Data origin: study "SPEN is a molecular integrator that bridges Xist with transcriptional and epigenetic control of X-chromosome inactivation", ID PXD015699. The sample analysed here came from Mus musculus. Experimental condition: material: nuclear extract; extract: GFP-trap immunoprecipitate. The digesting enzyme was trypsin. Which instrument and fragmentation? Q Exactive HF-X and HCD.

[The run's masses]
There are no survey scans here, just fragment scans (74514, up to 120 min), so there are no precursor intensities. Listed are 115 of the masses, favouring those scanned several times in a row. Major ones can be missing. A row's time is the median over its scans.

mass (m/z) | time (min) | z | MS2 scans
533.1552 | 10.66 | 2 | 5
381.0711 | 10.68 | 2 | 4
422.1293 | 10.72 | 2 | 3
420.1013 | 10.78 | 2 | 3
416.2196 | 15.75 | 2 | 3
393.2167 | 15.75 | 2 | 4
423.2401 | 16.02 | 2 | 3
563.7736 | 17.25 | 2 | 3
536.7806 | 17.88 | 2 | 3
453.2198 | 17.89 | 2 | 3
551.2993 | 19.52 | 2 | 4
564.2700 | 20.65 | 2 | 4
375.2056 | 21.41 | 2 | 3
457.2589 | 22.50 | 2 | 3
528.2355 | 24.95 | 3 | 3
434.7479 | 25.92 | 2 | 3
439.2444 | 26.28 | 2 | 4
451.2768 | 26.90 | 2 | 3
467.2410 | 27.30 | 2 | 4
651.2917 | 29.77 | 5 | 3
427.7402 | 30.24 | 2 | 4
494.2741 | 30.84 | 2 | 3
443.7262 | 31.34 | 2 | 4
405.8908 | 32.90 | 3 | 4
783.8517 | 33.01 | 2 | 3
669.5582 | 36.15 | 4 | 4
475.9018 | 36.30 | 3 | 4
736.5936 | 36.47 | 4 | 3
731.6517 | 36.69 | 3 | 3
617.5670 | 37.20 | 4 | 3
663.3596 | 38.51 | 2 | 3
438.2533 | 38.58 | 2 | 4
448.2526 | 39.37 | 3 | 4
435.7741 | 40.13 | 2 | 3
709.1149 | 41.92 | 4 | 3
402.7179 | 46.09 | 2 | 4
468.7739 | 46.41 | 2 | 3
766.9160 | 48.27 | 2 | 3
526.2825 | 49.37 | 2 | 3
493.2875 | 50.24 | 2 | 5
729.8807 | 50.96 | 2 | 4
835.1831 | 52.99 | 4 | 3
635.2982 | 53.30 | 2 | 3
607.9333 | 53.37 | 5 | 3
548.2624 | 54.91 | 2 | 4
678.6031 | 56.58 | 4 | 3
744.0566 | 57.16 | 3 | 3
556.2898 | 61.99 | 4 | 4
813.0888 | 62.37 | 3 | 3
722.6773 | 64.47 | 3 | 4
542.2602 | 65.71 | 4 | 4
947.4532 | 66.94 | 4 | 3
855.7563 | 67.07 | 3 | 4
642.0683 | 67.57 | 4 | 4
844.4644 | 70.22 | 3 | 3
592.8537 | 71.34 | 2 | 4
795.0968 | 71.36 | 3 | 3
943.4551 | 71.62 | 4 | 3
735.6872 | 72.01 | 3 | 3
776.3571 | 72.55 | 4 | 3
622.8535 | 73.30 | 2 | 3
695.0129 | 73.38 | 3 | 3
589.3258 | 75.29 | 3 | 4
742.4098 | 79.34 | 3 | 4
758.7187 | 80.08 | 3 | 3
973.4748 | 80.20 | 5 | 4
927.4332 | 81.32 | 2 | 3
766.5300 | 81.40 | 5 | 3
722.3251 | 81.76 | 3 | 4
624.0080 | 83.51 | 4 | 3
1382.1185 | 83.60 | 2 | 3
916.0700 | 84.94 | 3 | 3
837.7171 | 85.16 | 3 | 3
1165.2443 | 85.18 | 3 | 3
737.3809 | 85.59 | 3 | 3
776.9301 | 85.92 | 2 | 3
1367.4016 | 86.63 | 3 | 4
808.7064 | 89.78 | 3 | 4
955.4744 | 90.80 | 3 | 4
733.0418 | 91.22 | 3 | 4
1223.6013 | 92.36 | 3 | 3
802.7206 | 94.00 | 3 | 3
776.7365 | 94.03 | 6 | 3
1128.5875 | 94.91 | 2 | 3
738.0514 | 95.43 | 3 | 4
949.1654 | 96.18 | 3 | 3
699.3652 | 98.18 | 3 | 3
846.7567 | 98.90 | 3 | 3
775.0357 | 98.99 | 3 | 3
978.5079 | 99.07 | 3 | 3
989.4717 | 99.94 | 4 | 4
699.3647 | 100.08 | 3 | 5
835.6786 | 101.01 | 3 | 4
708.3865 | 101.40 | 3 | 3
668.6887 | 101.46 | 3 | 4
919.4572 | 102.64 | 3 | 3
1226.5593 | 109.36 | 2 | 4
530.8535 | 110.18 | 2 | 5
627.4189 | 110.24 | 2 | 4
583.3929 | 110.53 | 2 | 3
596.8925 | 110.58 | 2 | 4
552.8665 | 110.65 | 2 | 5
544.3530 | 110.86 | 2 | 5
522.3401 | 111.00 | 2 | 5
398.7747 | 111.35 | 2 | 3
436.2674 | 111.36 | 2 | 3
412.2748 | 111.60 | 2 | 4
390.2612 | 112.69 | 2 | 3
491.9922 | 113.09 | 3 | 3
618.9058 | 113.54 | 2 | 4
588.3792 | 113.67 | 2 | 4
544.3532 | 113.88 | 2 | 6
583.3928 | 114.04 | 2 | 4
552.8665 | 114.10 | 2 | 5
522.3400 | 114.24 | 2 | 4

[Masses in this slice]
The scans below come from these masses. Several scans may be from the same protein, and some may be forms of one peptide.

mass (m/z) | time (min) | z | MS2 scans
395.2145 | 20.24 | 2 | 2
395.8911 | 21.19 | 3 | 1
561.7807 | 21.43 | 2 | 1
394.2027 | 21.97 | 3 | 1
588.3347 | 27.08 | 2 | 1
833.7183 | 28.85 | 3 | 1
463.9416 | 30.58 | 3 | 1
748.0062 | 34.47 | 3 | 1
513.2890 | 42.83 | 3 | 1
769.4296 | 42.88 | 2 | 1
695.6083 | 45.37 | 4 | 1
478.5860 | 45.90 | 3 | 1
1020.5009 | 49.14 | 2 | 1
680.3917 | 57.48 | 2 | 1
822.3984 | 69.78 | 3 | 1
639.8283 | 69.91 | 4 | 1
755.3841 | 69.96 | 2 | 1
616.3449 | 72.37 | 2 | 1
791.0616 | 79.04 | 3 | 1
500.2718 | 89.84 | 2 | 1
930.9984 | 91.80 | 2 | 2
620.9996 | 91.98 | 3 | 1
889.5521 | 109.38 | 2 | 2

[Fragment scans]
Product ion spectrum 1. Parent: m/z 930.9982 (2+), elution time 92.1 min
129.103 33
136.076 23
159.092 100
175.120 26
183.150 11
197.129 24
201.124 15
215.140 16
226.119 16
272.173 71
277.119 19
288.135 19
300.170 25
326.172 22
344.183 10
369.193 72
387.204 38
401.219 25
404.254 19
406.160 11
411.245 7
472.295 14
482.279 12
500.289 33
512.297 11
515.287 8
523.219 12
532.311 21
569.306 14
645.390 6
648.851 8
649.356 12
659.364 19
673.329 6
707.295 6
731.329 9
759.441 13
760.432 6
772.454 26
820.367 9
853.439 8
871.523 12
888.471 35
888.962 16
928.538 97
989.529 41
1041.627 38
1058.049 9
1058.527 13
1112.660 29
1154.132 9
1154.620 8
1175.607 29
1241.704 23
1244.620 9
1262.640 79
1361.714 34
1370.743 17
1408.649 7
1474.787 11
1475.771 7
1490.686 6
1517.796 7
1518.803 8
Interpreted peaks: 175.120 y1, 411.245 y3, 512.297 y4, 659.364 y5, 772.454 y6, 871.523 y7, 928.538 y8, 1041.627 y9, 1112.660 y10, 1241.704 y11, 1370.743 y12, 1517.796 y13, 215.140 b2, 344.183 b3, 820.367 b7, 197.129 b2-H2O, 326.172 b3-H2O, 731.329 b6-H2O, 406.160 EFE internal, 1518.803 y13 isotope
Best match: LTEFEEAIGVIFTHVR
Estimated confidence: 99%
From: Ribonuclease 3 (Drosha, Q5HZJ0)

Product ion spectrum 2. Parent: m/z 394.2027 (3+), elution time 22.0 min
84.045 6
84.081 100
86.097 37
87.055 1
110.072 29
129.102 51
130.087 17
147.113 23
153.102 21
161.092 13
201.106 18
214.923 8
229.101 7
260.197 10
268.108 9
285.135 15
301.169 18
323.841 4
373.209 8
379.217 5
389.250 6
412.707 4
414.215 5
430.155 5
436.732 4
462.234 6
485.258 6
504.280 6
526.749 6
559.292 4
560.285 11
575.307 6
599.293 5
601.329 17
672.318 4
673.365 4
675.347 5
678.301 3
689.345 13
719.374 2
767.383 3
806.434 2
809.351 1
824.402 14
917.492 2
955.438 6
Interpreted peaks: 147.113 y1, 462.234 y3, 599.293 y4, 767.383 y6, 824.402 y7, 412.707 y7++, 955.438 y8, 526.749 y9++, 414.215 b4, 719.374 b7, 129.102 y1-H2O, 130.087 y1-NH3, 84.045 imm. E-H2O, 84.081 imm. K-NH3, 110.072 imm. H
Best match: KPMGPAHWEK
Estimated confidence: 99%
From: Protein FAM98A (Fam98a, Q3TJZ6)

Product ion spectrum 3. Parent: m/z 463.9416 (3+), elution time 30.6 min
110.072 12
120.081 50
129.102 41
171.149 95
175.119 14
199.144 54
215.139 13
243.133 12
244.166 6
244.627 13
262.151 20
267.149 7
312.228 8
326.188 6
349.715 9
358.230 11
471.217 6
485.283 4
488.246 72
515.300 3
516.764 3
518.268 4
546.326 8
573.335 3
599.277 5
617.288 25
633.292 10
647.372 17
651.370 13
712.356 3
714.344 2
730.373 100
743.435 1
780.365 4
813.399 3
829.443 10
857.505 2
Interpreted peaks: 546.326 y5, 647.372 y6, 857.505 y8, 743.435 b6, 129.102 y1-H2O, 515.300 b4-H2O, 120.081 imm. F
Best match: KFKEPITSALQK
Estimated confidence: 90%
From: PACRG-like protein (Pacrgl, Q9D3X5)

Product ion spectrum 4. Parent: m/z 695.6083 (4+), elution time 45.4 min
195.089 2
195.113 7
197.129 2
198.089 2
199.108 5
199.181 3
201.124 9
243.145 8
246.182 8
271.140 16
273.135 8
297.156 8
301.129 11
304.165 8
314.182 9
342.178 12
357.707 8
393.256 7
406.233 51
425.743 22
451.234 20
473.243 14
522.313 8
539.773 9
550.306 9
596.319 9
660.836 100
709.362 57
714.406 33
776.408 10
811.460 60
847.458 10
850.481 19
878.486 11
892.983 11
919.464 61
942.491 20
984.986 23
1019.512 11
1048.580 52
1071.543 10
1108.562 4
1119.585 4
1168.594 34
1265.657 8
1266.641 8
Interpreted peaks: 714.406 y5, 357.707 y5++, 811.460 y6, 406.233 y6++, 942.491 y7, 1071.543 y8, 1168.594 y9, 1265.657 y10, 197.129 b2, 539.773 b10++, 596.319 b11++, 660.836 b12++, 709.362 b13++, 473.243 b13+++, 919.464 b17++, 984.986 b18++, 451.234 b4-NH3, 195.113 PP internal
Best match: VPDRGGRPNEIEPPPPEMPPWQKR
Estimated confidence: 90%
From: Protein FAM98A (Fam98a, Q3TJZ6) (or a close relative)

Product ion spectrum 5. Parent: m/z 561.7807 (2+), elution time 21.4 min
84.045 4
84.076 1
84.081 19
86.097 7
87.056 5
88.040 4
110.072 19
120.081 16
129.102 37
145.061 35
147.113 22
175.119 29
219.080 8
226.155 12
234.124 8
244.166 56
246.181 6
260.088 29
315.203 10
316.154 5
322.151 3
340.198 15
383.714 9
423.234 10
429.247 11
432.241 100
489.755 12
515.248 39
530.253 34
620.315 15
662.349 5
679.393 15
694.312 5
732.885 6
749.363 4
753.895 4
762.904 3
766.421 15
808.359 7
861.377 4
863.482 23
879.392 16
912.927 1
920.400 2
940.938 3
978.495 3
Interpreted peaks: 147.113 y1, 244.166 y2, 315.203 y3, 429.247 y4, 679.393 y6, 340.198 y6++, 766.421 y7, 383.714 y7++, 863.482 y8, 432.241 y8++, 978.495 y9, 489.755 y9++, 145.061 b2, 260.088 b3, 694.312 b7, 808.359 b8, 879.392 b9, 129.102 y1-H2O, 226.155 y2-H2O, 423.234 y8-H2O++, 322.151 PSH internal, 620.315 PSHLNA internal, 84.081 imm. K-NH3, 86.097 imm. L/I, 87.056 imm. N, 88.040 imm. D, 110.072 imm. H
Best match: SGDPSHLNAPK
Estimated confidence: 99%
From: Histone-lysine N-methyltransferase EHMT1 (Ehmt1, Q5DW34)

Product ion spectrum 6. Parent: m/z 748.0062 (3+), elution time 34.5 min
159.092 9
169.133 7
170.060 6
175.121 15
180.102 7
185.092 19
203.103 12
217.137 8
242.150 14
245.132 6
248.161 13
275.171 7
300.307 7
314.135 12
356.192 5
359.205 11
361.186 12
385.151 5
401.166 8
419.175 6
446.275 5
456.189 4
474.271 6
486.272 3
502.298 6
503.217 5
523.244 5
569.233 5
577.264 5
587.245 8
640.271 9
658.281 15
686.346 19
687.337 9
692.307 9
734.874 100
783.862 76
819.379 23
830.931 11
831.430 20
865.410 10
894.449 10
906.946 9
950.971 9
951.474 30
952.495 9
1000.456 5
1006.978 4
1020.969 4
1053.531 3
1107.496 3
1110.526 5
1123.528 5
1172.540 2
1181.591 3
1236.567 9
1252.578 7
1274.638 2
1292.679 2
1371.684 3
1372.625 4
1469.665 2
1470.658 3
Interpreted peaks: 175.121 y1, 359.205 y3, 1372.625 y11, 1469.665 y12, 783.862 y13++, 819.379 y14++, 203.103 b2, 419.175 b4, 1274.638 y11-H3PO4, 1371.684 y12-H3PO4, 686.346 y12-H3PO4++, 734.874 y13-H3PO4++, 906.946 y16-H3PO4++, 185.092 b2-H2O, 314.135 b3-H2O, 401.166 b4-H2O, 587.245 b5-H2O, 658.281 b6-H2O, 159.092 imm. W, 1470.658 y12 isotope
Best match: TTESWAPPPENVNHRS[Phospho]PSR
Estimated confidence: 85%
Close rivals: other (confidence 15%)
From: Ribonuclease 3 (Drosha, Q5HZJ0)

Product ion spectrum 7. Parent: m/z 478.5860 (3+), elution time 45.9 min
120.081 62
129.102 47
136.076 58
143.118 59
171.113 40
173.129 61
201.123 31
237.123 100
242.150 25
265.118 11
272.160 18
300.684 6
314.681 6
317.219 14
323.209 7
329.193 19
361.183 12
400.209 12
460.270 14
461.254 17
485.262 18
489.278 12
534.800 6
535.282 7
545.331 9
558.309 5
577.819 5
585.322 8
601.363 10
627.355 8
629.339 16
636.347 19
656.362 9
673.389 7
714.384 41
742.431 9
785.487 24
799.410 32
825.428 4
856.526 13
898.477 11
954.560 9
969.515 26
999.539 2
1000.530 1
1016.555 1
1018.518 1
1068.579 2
Interpreted peaks: 361.183 y3, 489.278 y4, 636.347 y5, 799.410 y6, 400.209 y6++, 898.477 y7, 969.515 y8, 485.262 y8++, 1068.579 y9, 534.800 y9++, 585.322 y10++, 265.118 b2, 237.123 a2, 143.118 VA-CO internal, 171.113 VA internal, 173.129 TV-CO internal, 201.123 TV internal, 272.160 TVA internal, 120.081 imm. F, 136.076 imm. Y
Best match: TYTVAVYFKGER
Estimated confidence: 99%
From: Ribonuclease 3 (Drosha, Q5HZJ0)
Another precursor seems to contribute: QVIHPALQEVGLK, 3+, precursor 477.95. Ions: 317.219 y3, 545.331 y5, 673.389 y6, 954.560 y9, 1016.555 b9

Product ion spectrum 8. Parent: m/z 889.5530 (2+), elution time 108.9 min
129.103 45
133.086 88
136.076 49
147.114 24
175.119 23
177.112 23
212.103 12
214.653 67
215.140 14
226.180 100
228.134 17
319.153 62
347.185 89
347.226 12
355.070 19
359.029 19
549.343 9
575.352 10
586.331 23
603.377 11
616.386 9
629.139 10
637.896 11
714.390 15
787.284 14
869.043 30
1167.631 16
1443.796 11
Interpreted peaks: no ion series assigned
Best match: unknown

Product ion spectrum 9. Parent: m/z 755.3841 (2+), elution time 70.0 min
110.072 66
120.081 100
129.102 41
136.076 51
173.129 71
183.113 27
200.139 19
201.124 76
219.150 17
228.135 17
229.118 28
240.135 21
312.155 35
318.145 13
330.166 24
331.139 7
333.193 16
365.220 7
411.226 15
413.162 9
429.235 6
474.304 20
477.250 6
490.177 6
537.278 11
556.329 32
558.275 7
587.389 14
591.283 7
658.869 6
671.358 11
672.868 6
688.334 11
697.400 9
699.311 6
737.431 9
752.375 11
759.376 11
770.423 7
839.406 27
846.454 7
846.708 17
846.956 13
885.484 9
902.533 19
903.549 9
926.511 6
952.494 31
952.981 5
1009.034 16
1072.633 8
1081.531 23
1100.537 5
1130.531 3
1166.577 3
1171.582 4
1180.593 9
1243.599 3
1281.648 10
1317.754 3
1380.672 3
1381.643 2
Interpreted peaks: 333.193 y2, 537.278 y4, 752.375 y6, 839.406 y7, 952.494 y8, 1081.531 y9, 1180.593 y10, 1281.648 y11, 229.118 b2, 330.166 b3, 429.235 b4, 558.275 b5, 671.358 b6, 129.102 y1-H2O, 312.155 b3-H2O, 411.226 b4-H2O, 201.124 a2, 120.081 imm. F
Best match: EVTVELSSQGFWK
Estimated confidence: 99%
From: Ribonuclease 3 (Drosha, Q5HZJ0)

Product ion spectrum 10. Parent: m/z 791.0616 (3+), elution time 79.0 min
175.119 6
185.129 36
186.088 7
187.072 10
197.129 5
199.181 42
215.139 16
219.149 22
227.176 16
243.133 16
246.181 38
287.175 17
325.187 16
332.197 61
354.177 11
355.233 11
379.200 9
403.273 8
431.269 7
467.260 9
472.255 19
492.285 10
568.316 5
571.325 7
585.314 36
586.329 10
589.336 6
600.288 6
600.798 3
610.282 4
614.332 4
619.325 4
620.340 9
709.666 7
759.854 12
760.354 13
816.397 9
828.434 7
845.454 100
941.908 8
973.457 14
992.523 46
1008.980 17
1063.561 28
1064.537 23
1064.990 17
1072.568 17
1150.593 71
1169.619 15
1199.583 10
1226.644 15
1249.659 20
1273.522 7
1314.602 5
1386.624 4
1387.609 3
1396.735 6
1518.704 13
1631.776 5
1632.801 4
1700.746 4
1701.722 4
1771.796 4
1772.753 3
Interpreted peaks: 246.181 y2, 1199.583 y9, 1314.602 y10, 1518.704 y12, 759.854 y12++, 1631.776 y13, 816.397 y13++, 973.457 y16++, 1008.980 y17++, 227.176 b2, 355.233 b3, 199.181 a2, 760.354 y12++ isotope
Best match: LIQAGEQLGFDYGERFWDVK
Estimated confidence: 90%
From: Histone-lysine N-methyltransferase EHMT1 (Ehmt1, Q5DW34)

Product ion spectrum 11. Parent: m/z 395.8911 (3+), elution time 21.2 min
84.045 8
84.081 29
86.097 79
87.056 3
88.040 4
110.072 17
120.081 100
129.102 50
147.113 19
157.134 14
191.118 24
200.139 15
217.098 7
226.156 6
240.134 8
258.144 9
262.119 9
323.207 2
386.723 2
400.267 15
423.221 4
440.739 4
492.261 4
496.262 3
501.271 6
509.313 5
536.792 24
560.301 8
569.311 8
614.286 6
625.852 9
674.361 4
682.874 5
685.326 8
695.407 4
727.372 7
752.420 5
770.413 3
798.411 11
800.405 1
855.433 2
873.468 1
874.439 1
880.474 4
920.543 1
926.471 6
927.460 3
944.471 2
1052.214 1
Interpreted peaks: 147.113 y1, 501.271 y8++, 536.792 y9++, 727.372 b6, 798.411 b7, 129.102 y1-H2O, 258.144 y2-NH3, 492.261 y8-H2O++, 157.134 a2, 770.413 a7, 84.045 imm. E-H2O, 84.081 imm. K-NH3, 86.097 imm. L/I
Best match: LAQREEALQK
Estimated confidence: 99%
From: Ribonuclease 3 (Drosha, Q5HZJ0)

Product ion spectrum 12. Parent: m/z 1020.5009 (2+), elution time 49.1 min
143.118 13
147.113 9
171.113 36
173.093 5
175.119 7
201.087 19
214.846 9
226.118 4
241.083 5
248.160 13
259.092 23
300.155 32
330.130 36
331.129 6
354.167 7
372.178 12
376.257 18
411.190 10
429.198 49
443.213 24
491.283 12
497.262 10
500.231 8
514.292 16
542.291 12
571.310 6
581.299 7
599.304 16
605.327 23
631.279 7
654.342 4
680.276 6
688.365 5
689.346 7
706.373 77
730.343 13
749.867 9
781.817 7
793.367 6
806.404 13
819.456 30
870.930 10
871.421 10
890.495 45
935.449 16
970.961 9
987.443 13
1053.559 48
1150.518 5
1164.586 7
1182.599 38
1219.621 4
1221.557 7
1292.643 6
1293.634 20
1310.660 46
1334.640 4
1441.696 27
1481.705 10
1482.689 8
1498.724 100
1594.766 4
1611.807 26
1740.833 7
Interpreted peaks: 147.113 y1, 248.160 y2, 376.257 y3, 491.283 y4, 605.327 y5, 706.373 y6, 819.456 y7, 890.495 y8, 1053.559 y9, 1182.599 y10, 1310.660 y11, 1441.696 y12, 1498.724 y13, 749.867 y13++, 1611.807 y14, 806.404 y14++, 1740.833 y15, 870.930 y15++, 935.449 y16++, 970.961 y17++, 171.113 b2, 300.155 b3, 429.198 b4, 599.304 b6, 730.343 b7, 987.443 b9, 1150.518 b10, 1221.557 b11, 1334.640 b12, 688.365 y6-H2O, 689.346 y6-NH3, 1164.586 y10-H2O, 1292.643 y11-H2O, 1293.634 y11-NH3, 1481.705 y13-NH3, 1594.766 y14-NH3, 411.190 b4-H2O, 581.299 b6-H2O, 143.118 a2, 571.310 a6, 173.093 AE-CO internal, 201.087 AE internal, 241.083 EE-H2O internal, 259.092 EE internal, 330.130 AEE internal, 354.167 EEL-H2O internal, 372.178 EEL internal, 443.213 AEEL internal
Best match: VAEELGMQEYAITNDKTK
Estimated confidence: 99%
From: Ribonuclease 3 (Drosha, Q5HZJ0)

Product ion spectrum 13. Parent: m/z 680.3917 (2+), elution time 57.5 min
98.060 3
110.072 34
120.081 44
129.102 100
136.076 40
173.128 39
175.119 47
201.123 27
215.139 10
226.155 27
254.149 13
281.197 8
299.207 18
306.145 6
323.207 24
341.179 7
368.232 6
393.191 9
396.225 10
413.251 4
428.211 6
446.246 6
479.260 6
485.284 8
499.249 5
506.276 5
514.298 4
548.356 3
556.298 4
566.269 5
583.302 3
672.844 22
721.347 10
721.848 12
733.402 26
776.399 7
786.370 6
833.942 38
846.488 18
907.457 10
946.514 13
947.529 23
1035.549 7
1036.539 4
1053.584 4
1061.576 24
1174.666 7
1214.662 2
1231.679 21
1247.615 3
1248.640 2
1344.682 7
Interpreted peaks: 175.119 y1, 393.191 y3, 506.276 y4, 733.402 y6, 846.488 y7, 947.529 y8, 1061.576 y9, 1174.666 y10, 1231.679 y11, 299.207 b3, 413.251 b4, 514.298 b5, 1214.662 y11-NH3, 281.197 b3-H2O, 396.225 b4-NH3
Best match: KGINTLINIMSR
Estimated confidence: 99%
From: Ribonuclease 3 (Drosha, Q5HZJ0)

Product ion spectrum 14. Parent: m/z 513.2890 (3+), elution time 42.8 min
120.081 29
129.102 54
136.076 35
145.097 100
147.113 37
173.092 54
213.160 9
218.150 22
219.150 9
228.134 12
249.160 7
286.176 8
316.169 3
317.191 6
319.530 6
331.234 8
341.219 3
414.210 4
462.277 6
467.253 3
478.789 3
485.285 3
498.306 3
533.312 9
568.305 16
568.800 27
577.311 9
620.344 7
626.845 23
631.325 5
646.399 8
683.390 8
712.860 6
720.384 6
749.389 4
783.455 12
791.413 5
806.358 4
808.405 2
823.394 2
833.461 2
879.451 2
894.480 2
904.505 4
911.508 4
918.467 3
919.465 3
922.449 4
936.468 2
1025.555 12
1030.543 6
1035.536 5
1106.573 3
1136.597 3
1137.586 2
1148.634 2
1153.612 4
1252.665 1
Interpreted peaks: 147.113 y1, 218.150 y2, 331.234 y3, 462.277 y4, 533.312 y5, 646.399 y6, 783.455 y7, 911.508 y8, 1025.555 y9, 1153.612 y10, 577.311 y10++, 626.845 y11++, 683.390 y12++, 173.092 b2, 286.176 b3, 129.102 y1-H2O, 894.480 y8-NH3, 1136.597 y10-NH3, 568.800 y10-NH3++, 145.097 a2, 213.160 IV internal, 228.134 VQ internal, 316.169 LAM internal, 341.219 IVQ internal
Best match: TAIVQNQHLAMLAK
Estimated confidence: 99%
From: Ribonuclease 3 (Drosha, Q5HZJ0)

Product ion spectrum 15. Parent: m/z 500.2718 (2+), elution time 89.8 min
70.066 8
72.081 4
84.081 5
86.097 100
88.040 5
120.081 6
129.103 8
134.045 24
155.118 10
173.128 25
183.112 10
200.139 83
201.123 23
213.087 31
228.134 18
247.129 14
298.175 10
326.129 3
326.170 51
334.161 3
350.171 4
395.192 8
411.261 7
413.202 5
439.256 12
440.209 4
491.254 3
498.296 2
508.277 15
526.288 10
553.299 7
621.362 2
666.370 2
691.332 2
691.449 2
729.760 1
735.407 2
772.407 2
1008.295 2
Interpreted peaks: 134.045 y1, 247.129 y2, 334.161 y3, 772.407 y7, 228.134 b2, 440.209 b4, 553.299 b5, 735.407 b7-H2O, 200.139 a2, 173.128 IS-CO internal, 183.112 IS-H2O internal, 201.123 IS internal, 213.087 PD internal, 326.170 IPD internal, 439.256 IPDI internal, 526.288 PDIIS internal, 70.066 imm. P, 86.097 imm. L/I, 88.040 imm. D
Best match: NIPDIISLD
Estimated confidence: 99%
From: E3 SUMO-protein ligase PIAS2 (Pias2, Q8C5D8)

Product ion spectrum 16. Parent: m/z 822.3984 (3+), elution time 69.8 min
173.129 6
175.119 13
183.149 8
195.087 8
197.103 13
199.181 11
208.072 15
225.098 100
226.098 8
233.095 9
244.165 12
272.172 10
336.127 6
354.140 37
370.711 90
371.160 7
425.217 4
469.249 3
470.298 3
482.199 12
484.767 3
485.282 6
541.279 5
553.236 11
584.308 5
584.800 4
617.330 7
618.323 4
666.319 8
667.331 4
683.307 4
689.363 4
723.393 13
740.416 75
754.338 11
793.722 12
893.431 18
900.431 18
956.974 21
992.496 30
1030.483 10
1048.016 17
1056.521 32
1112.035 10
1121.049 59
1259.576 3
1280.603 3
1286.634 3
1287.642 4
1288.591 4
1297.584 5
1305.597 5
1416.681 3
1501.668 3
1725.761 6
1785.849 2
Interpreted peaks: 175.119 y1, 272.172 y2, 740.416 y6, 370.711 y6++, 484.767 y8++, 900.431 y15++, 956.974 y16++, 992.496 y17++, 1056.521 y18++, 1121.049 y19++, 225.098 b2, 354.140 b3, 482.199 b4, 553.236 b5, 666.319 b6, 1725.761 b15, 723.393 y6-NH3, 1048.016 y18-NH3++, 1112.035 y19-H2O++, 336.127 b3-H2O, 197.103 a2, 469.249 PSQR internal
Best match: SHEQALEEMLEAELDPSQRPR
Estimated confidence: 99%
From: Chromosome transmission fidelity protein 18 homolog (Chtf18, Q8BIW9)

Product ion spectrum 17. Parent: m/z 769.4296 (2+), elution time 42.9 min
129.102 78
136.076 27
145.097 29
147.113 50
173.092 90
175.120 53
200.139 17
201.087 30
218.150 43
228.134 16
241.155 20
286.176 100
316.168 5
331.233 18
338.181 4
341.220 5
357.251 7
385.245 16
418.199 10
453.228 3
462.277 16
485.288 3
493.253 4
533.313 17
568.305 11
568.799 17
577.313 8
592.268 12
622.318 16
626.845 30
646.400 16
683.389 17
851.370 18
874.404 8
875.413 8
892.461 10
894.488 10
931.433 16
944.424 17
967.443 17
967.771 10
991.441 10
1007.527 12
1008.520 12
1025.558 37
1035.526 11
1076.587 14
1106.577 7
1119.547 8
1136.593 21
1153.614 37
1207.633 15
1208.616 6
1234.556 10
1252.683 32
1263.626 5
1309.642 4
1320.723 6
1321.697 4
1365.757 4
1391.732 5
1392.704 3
Same neutral mass as scan 14, in a different charge state and at about the same time. Shared peaks include that scan's y4, y5, y6, y9, y10, y10++, y11++ and y12++.
Interpreted peaks: 147.113 y1, 218.150 y2, 331.233 y3, 462.277 y4, 533.313 y5, 646.400 y6, 1025.558 y9, 1153.614 y10, 577.313 y10++, 1252.683 y11, 626.845 y11++, 1365.757 y12, 683.389 y12++, 173.092 b2, 286.176 b3, 385.245 b4, 892.461 b8, 1076.587 b10, 1207.633 b11, 1320.723 b12, 1391.732 b13, 129.102 y1-H2O, 200.139 y2-H2O, 894.488 y8-NH3, 1008.520 y9-NH3, 1136.593 y10-NH3, 568.799 y10-NH3++, 145.097 a2, 357.251 a4, 228.134 VQ internal, 316.168 LAM internal, 341.220 IVQ internal, 453.228 HLAM internal, 493.253 NQHL internal
Best match: TAIVQNQHLAMLAK
Estimated confidence: 99%
From: Ribonuclease 3 (Drosha, Q5HZJ0)

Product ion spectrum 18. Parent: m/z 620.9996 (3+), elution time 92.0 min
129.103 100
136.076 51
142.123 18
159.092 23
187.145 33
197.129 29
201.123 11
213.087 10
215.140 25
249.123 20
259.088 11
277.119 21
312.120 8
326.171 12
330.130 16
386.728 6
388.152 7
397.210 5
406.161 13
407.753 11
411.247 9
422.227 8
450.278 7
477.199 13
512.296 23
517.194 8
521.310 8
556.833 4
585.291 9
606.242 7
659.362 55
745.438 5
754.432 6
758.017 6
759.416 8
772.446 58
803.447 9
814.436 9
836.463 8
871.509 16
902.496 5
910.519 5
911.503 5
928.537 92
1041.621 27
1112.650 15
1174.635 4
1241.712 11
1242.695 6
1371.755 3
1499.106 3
The same neutral mass as scan 1, in a different charge state and at about the same time. Recurring here: scan 1's y4, y5, y6, y7, y8, y9, y10 and y11.
Interpreted peaks: 411.247 y3, 512.296 y4, 659.362 y5, 772.446 y6, 386.728 y6++, 871.509 y7, 928.537 y8, 1041.621 y9, 521.310 y9++, 1112.650 y10, 556.833 y10++, 1241.712 y11, 759.416 y13++, 215.140 b2, 754.432 y6-H2O, 910.519 y8-H2O, 911.503 y8-NH3, 197.129 b2-H2O, 326.171 b3-H2O, 187.145 a2, 249.123 FT internal, 277.119 EF internal, 312.120 EEA-H2O internal, 330.130 EEA internal, 388.152 EFE-H2O internal, 406.161 EFE internal, 477.199 FEEA internal
Best match: LTEFEEAIGVIFTHVR
Estimated confidence: 99%
From: Ribonuclease 3 (Drosha, Q5HZJ0)

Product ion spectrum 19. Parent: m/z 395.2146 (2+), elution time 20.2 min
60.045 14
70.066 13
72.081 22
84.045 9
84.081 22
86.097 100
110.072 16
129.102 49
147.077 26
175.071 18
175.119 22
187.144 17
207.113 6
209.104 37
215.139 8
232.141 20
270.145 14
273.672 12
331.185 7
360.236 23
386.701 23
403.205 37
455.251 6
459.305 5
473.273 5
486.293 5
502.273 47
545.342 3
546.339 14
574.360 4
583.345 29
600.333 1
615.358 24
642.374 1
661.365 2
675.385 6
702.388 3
Interpreted peaks: 175.119 y1, 403.205 y3, 502.273 y4, 615.358 y5, 702.388 y6, 175.071 b2, 270.145 b3-H2O, 60.045 a1, 147.077 a2, 386.701 p-NH3++, 72.081 imm. V, 86.097 imm. L/I
Best match: SSLVNNR
Estimated confidence: 99%
From: Ribonuclease 3 (Drosha, Q5HZJ0)

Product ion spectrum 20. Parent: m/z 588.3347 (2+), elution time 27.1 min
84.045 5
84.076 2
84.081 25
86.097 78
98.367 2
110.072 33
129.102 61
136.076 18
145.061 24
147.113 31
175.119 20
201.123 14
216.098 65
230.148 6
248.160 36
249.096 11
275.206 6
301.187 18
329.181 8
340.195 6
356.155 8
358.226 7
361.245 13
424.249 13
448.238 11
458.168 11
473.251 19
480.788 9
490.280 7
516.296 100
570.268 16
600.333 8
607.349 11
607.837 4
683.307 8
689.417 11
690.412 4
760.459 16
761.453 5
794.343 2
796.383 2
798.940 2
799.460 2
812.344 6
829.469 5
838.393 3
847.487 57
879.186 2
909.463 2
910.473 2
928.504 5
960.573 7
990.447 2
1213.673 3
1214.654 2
Interpreted peaks: 147.113 y1, 248.160 y2, 448.238 y4, 689.417 y6, 760.459 y7, 847.487 y8, 424.249 y8++, 960.573 y9, 480.788 y9++, 145.061 b2, 216.098 b3, 329.181 b4, 600.333 b7, 799.460 b9, 928.504 b10, 129.102 y1-H2O, 230.148 y2-H2O, 829.469 y8-H2O, 301.187 a4, 201.123 IS internal, 84.045 imm. E-H2O, 84.081 imm. K-NH3, 86.097 imm. L/I
Best match: SGAISAIKAETK
Estimated confidence: 99%
From: Negative elongation factor E (Nelfe, P19426)

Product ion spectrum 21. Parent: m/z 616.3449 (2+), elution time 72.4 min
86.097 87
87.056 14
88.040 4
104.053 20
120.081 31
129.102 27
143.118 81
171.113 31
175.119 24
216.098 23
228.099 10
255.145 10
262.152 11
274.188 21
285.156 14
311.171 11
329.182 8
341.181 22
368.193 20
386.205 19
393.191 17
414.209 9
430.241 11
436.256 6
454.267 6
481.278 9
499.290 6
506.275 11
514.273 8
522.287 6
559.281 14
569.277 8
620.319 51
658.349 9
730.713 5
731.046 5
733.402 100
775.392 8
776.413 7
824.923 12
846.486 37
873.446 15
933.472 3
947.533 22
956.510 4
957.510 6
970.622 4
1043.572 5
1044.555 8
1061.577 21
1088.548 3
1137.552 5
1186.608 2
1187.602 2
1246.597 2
Compared with scan 13, this peptide measures about 128.09 Da lighter. The peaks in common include that scan's y1, y3, y4, y6, y7, y8 and y9. Moved by the same mass: scan 13's b3 to 171.113 (b2 here), b4 to 285.156 (b3 here), b5 to 386.205 (b4 here).
Interpreted peaks: 175.119 y1, 262.152 y2, 393.191 y3, 506.275 y4, 620.319 y5, 733.402 y6, 846.486 y7, 947.533 y8, 1061.577 y9, 171.113 b2, 285.156 b3, 386.205 b4, 499.290 b5, 1043.572 y9-H2O, 1044.555 y9-NH3, 522.287 y9-H2O++, 368.193 b4-H2O, 481.278 b5-H2O, 143.118 a2, 216.098 NT internal, 311.171 INT-H2O internal, 329.182 INT internal, 86.097 imm. L/I, 87.056 imm. N, 104.053 imm. M
Best match: GINTLINIMSR
Estimated confidence: 99%
From: Ribonuclease 3 (Drosha, Q5HZJ0)

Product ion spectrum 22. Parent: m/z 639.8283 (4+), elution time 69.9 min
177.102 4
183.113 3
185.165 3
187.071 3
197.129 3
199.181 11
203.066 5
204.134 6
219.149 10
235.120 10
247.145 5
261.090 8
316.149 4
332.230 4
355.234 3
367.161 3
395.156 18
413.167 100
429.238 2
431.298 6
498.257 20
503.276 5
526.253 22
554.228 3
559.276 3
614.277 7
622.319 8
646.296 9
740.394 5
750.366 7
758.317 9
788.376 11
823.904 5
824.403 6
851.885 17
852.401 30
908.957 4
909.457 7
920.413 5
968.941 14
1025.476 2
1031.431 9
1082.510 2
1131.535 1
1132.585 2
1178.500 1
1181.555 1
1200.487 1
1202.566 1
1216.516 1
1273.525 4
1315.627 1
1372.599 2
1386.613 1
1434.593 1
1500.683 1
Relative to scan 10, the neutral mass is about 185.12 Da heavier. Recurring here: that scan's b3. Shifted by that mass, divided by the ion's charge: that scan's y2 to 431.298 (y4 here), y13++ to 908.957 (y15++ here).
Interpreted peaks: 204.134 y2, 332.230 y3, 431.298 y4, 750.366 y12++, 823.904 y13++, 908.957 y15++, 355.234 b3, 740.394 b7, 199.181 a2, 824.403 y13++ isotope, 909.457 y15++ isotope
Best match: LIQAGEQLGFDYGERFWDVKGK
Estimated confidence: 90%
From: Histone-lysine N-methyltransferase EHMT1 (Ehmt1, Q5DW34)

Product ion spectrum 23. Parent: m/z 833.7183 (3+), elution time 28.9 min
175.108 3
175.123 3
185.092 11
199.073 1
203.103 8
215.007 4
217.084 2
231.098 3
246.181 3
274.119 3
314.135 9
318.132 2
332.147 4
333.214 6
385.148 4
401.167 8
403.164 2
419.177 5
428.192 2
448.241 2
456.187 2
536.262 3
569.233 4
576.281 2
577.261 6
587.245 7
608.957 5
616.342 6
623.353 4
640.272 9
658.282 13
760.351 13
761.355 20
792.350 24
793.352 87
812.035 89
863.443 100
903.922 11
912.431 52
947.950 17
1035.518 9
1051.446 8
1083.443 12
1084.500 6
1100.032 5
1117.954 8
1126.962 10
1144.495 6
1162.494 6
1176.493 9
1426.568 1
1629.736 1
Against scan 6, this peptide measures about 257.14 Da heavier. Shared peaks include scan 6's b2 and b4. Shifted by that mass, divided by the ion's charge: scan 6's y3 to 616.342 (y5 here), y11 to 1629.736 (y13 here), y13++ to 912.431 (y15++ here), y14++ to 947.950 (y16++ here).
Interpreted peaks: 616.342 y5, 1629.736 y13, 912.431 y15++, 947.950 y16++, 1084.500 y18++, 203.103 b2, 332.147 b3, 419.177 b4, 863.443 y15-H3PO4++, 903.922 y15-NH3++, 1035.518 y18-H3PO4++, 1100.032 y19-H3PO4++, 185.092 b2-H2O, 314.135 b3-H2O, 401.167 b4-H2O, 587.245 b5-H2O, 658.282 b6-H2O, 175.108 a2, 199.073 ES-H2O internal, 217.084 ES internal, 231.098 TE internal, 274.119 SW internal, 318.132 TES internal, 385.148 ESW-H2O internal, 403.164 ESW internal
Best match: TTESWAPPPENVNHRS[Phospho]PSREK
Estimated confidence: 80%
Close rivals: other (confidence 20%)
From: Ribonuclease 3 (Drosha, Q5HZJ0), if the peptide is right

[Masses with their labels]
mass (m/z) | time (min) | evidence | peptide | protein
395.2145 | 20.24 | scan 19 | SSLVNNR | Drosha
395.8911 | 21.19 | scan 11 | LAQREEALQK | Drosha
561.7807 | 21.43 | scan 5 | SGDPSHLNAPK | Ehmt1
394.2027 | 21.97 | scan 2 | KPMGPAHWEK | Fam98a
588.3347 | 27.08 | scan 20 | SGAISAIKAETK | Nelfe
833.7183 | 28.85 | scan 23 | TTESWAPPPENVNHRS[Phospho]PSREK (uncertain) | Drosha, if the peptide is right
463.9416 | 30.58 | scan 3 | KFKEPITSALQK | Pacrgl
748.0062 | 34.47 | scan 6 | TTESWAPPPENVNHRS[Phospho]PSR | Drosha
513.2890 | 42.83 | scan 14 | TAIVQNQHLAMLAK | Drosha
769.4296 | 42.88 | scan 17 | TAIVQNQHLAMLAK | Drosha
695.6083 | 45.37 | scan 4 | VPDRGGRPNEIEPPPPEMPPWQKR | Fam98a (or a close relative)
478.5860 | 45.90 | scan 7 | TYTVAVYFKGER | Drosha
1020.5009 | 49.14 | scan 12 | VAEELGMQEYAITNDKTK | Drosha
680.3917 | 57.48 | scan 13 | KGINTLINIMSR | Drosha
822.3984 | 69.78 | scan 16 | SHEQALEEMLEAELDPSQRPR | Chtf18
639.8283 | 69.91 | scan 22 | LIQAGEQLGFDYGERFWDVKGK | Ehmt1
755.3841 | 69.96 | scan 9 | EVTVELSSQGFWK | Drosha
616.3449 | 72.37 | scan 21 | GINTLINIMSR | Drosha
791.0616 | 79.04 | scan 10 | LIQAGEQLGFDYGERFWDVK | Ehmt1
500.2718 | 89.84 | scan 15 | NIPDIISLD | Pias2
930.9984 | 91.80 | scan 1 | LTEFEEAIGVIFTHVR | Drosha
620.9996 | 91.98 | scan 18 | LTEFEEAIGVIFTHVR | Drosha
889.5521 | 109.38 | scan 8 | unassigned | -

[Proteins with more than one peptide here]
- Scans 1, 6, 7, 9, 11, 12, 13, 14, 17, 18, 19 and 21: 10 peptides of Ribonuclease 3 (Drosha, Q5HZJ0). These scans cover residues 339-357, 817-826, 836-848, 939-950, 1000-1013, 1106-1121, 1178-1184, 1189-1206 and 1296-1307 of its 1373 residues. Scan 23 may belong here too.
- Scans 2 and 4: 2 peptides of Protein FAM98A (Fam98a, Q3TJZ6). These scans cover residues 194-203 and 302-325 of its 515 residues. 1 of the peptides could also come from a close relative.
- Scans 5, 10 and 22: 3 peptides of Histone-lysine N-methyltransferase EHMT1 (Ehmt1, Q5DW34). These scans cover residues 62-72 and 1229-1250 of its 1296 residues.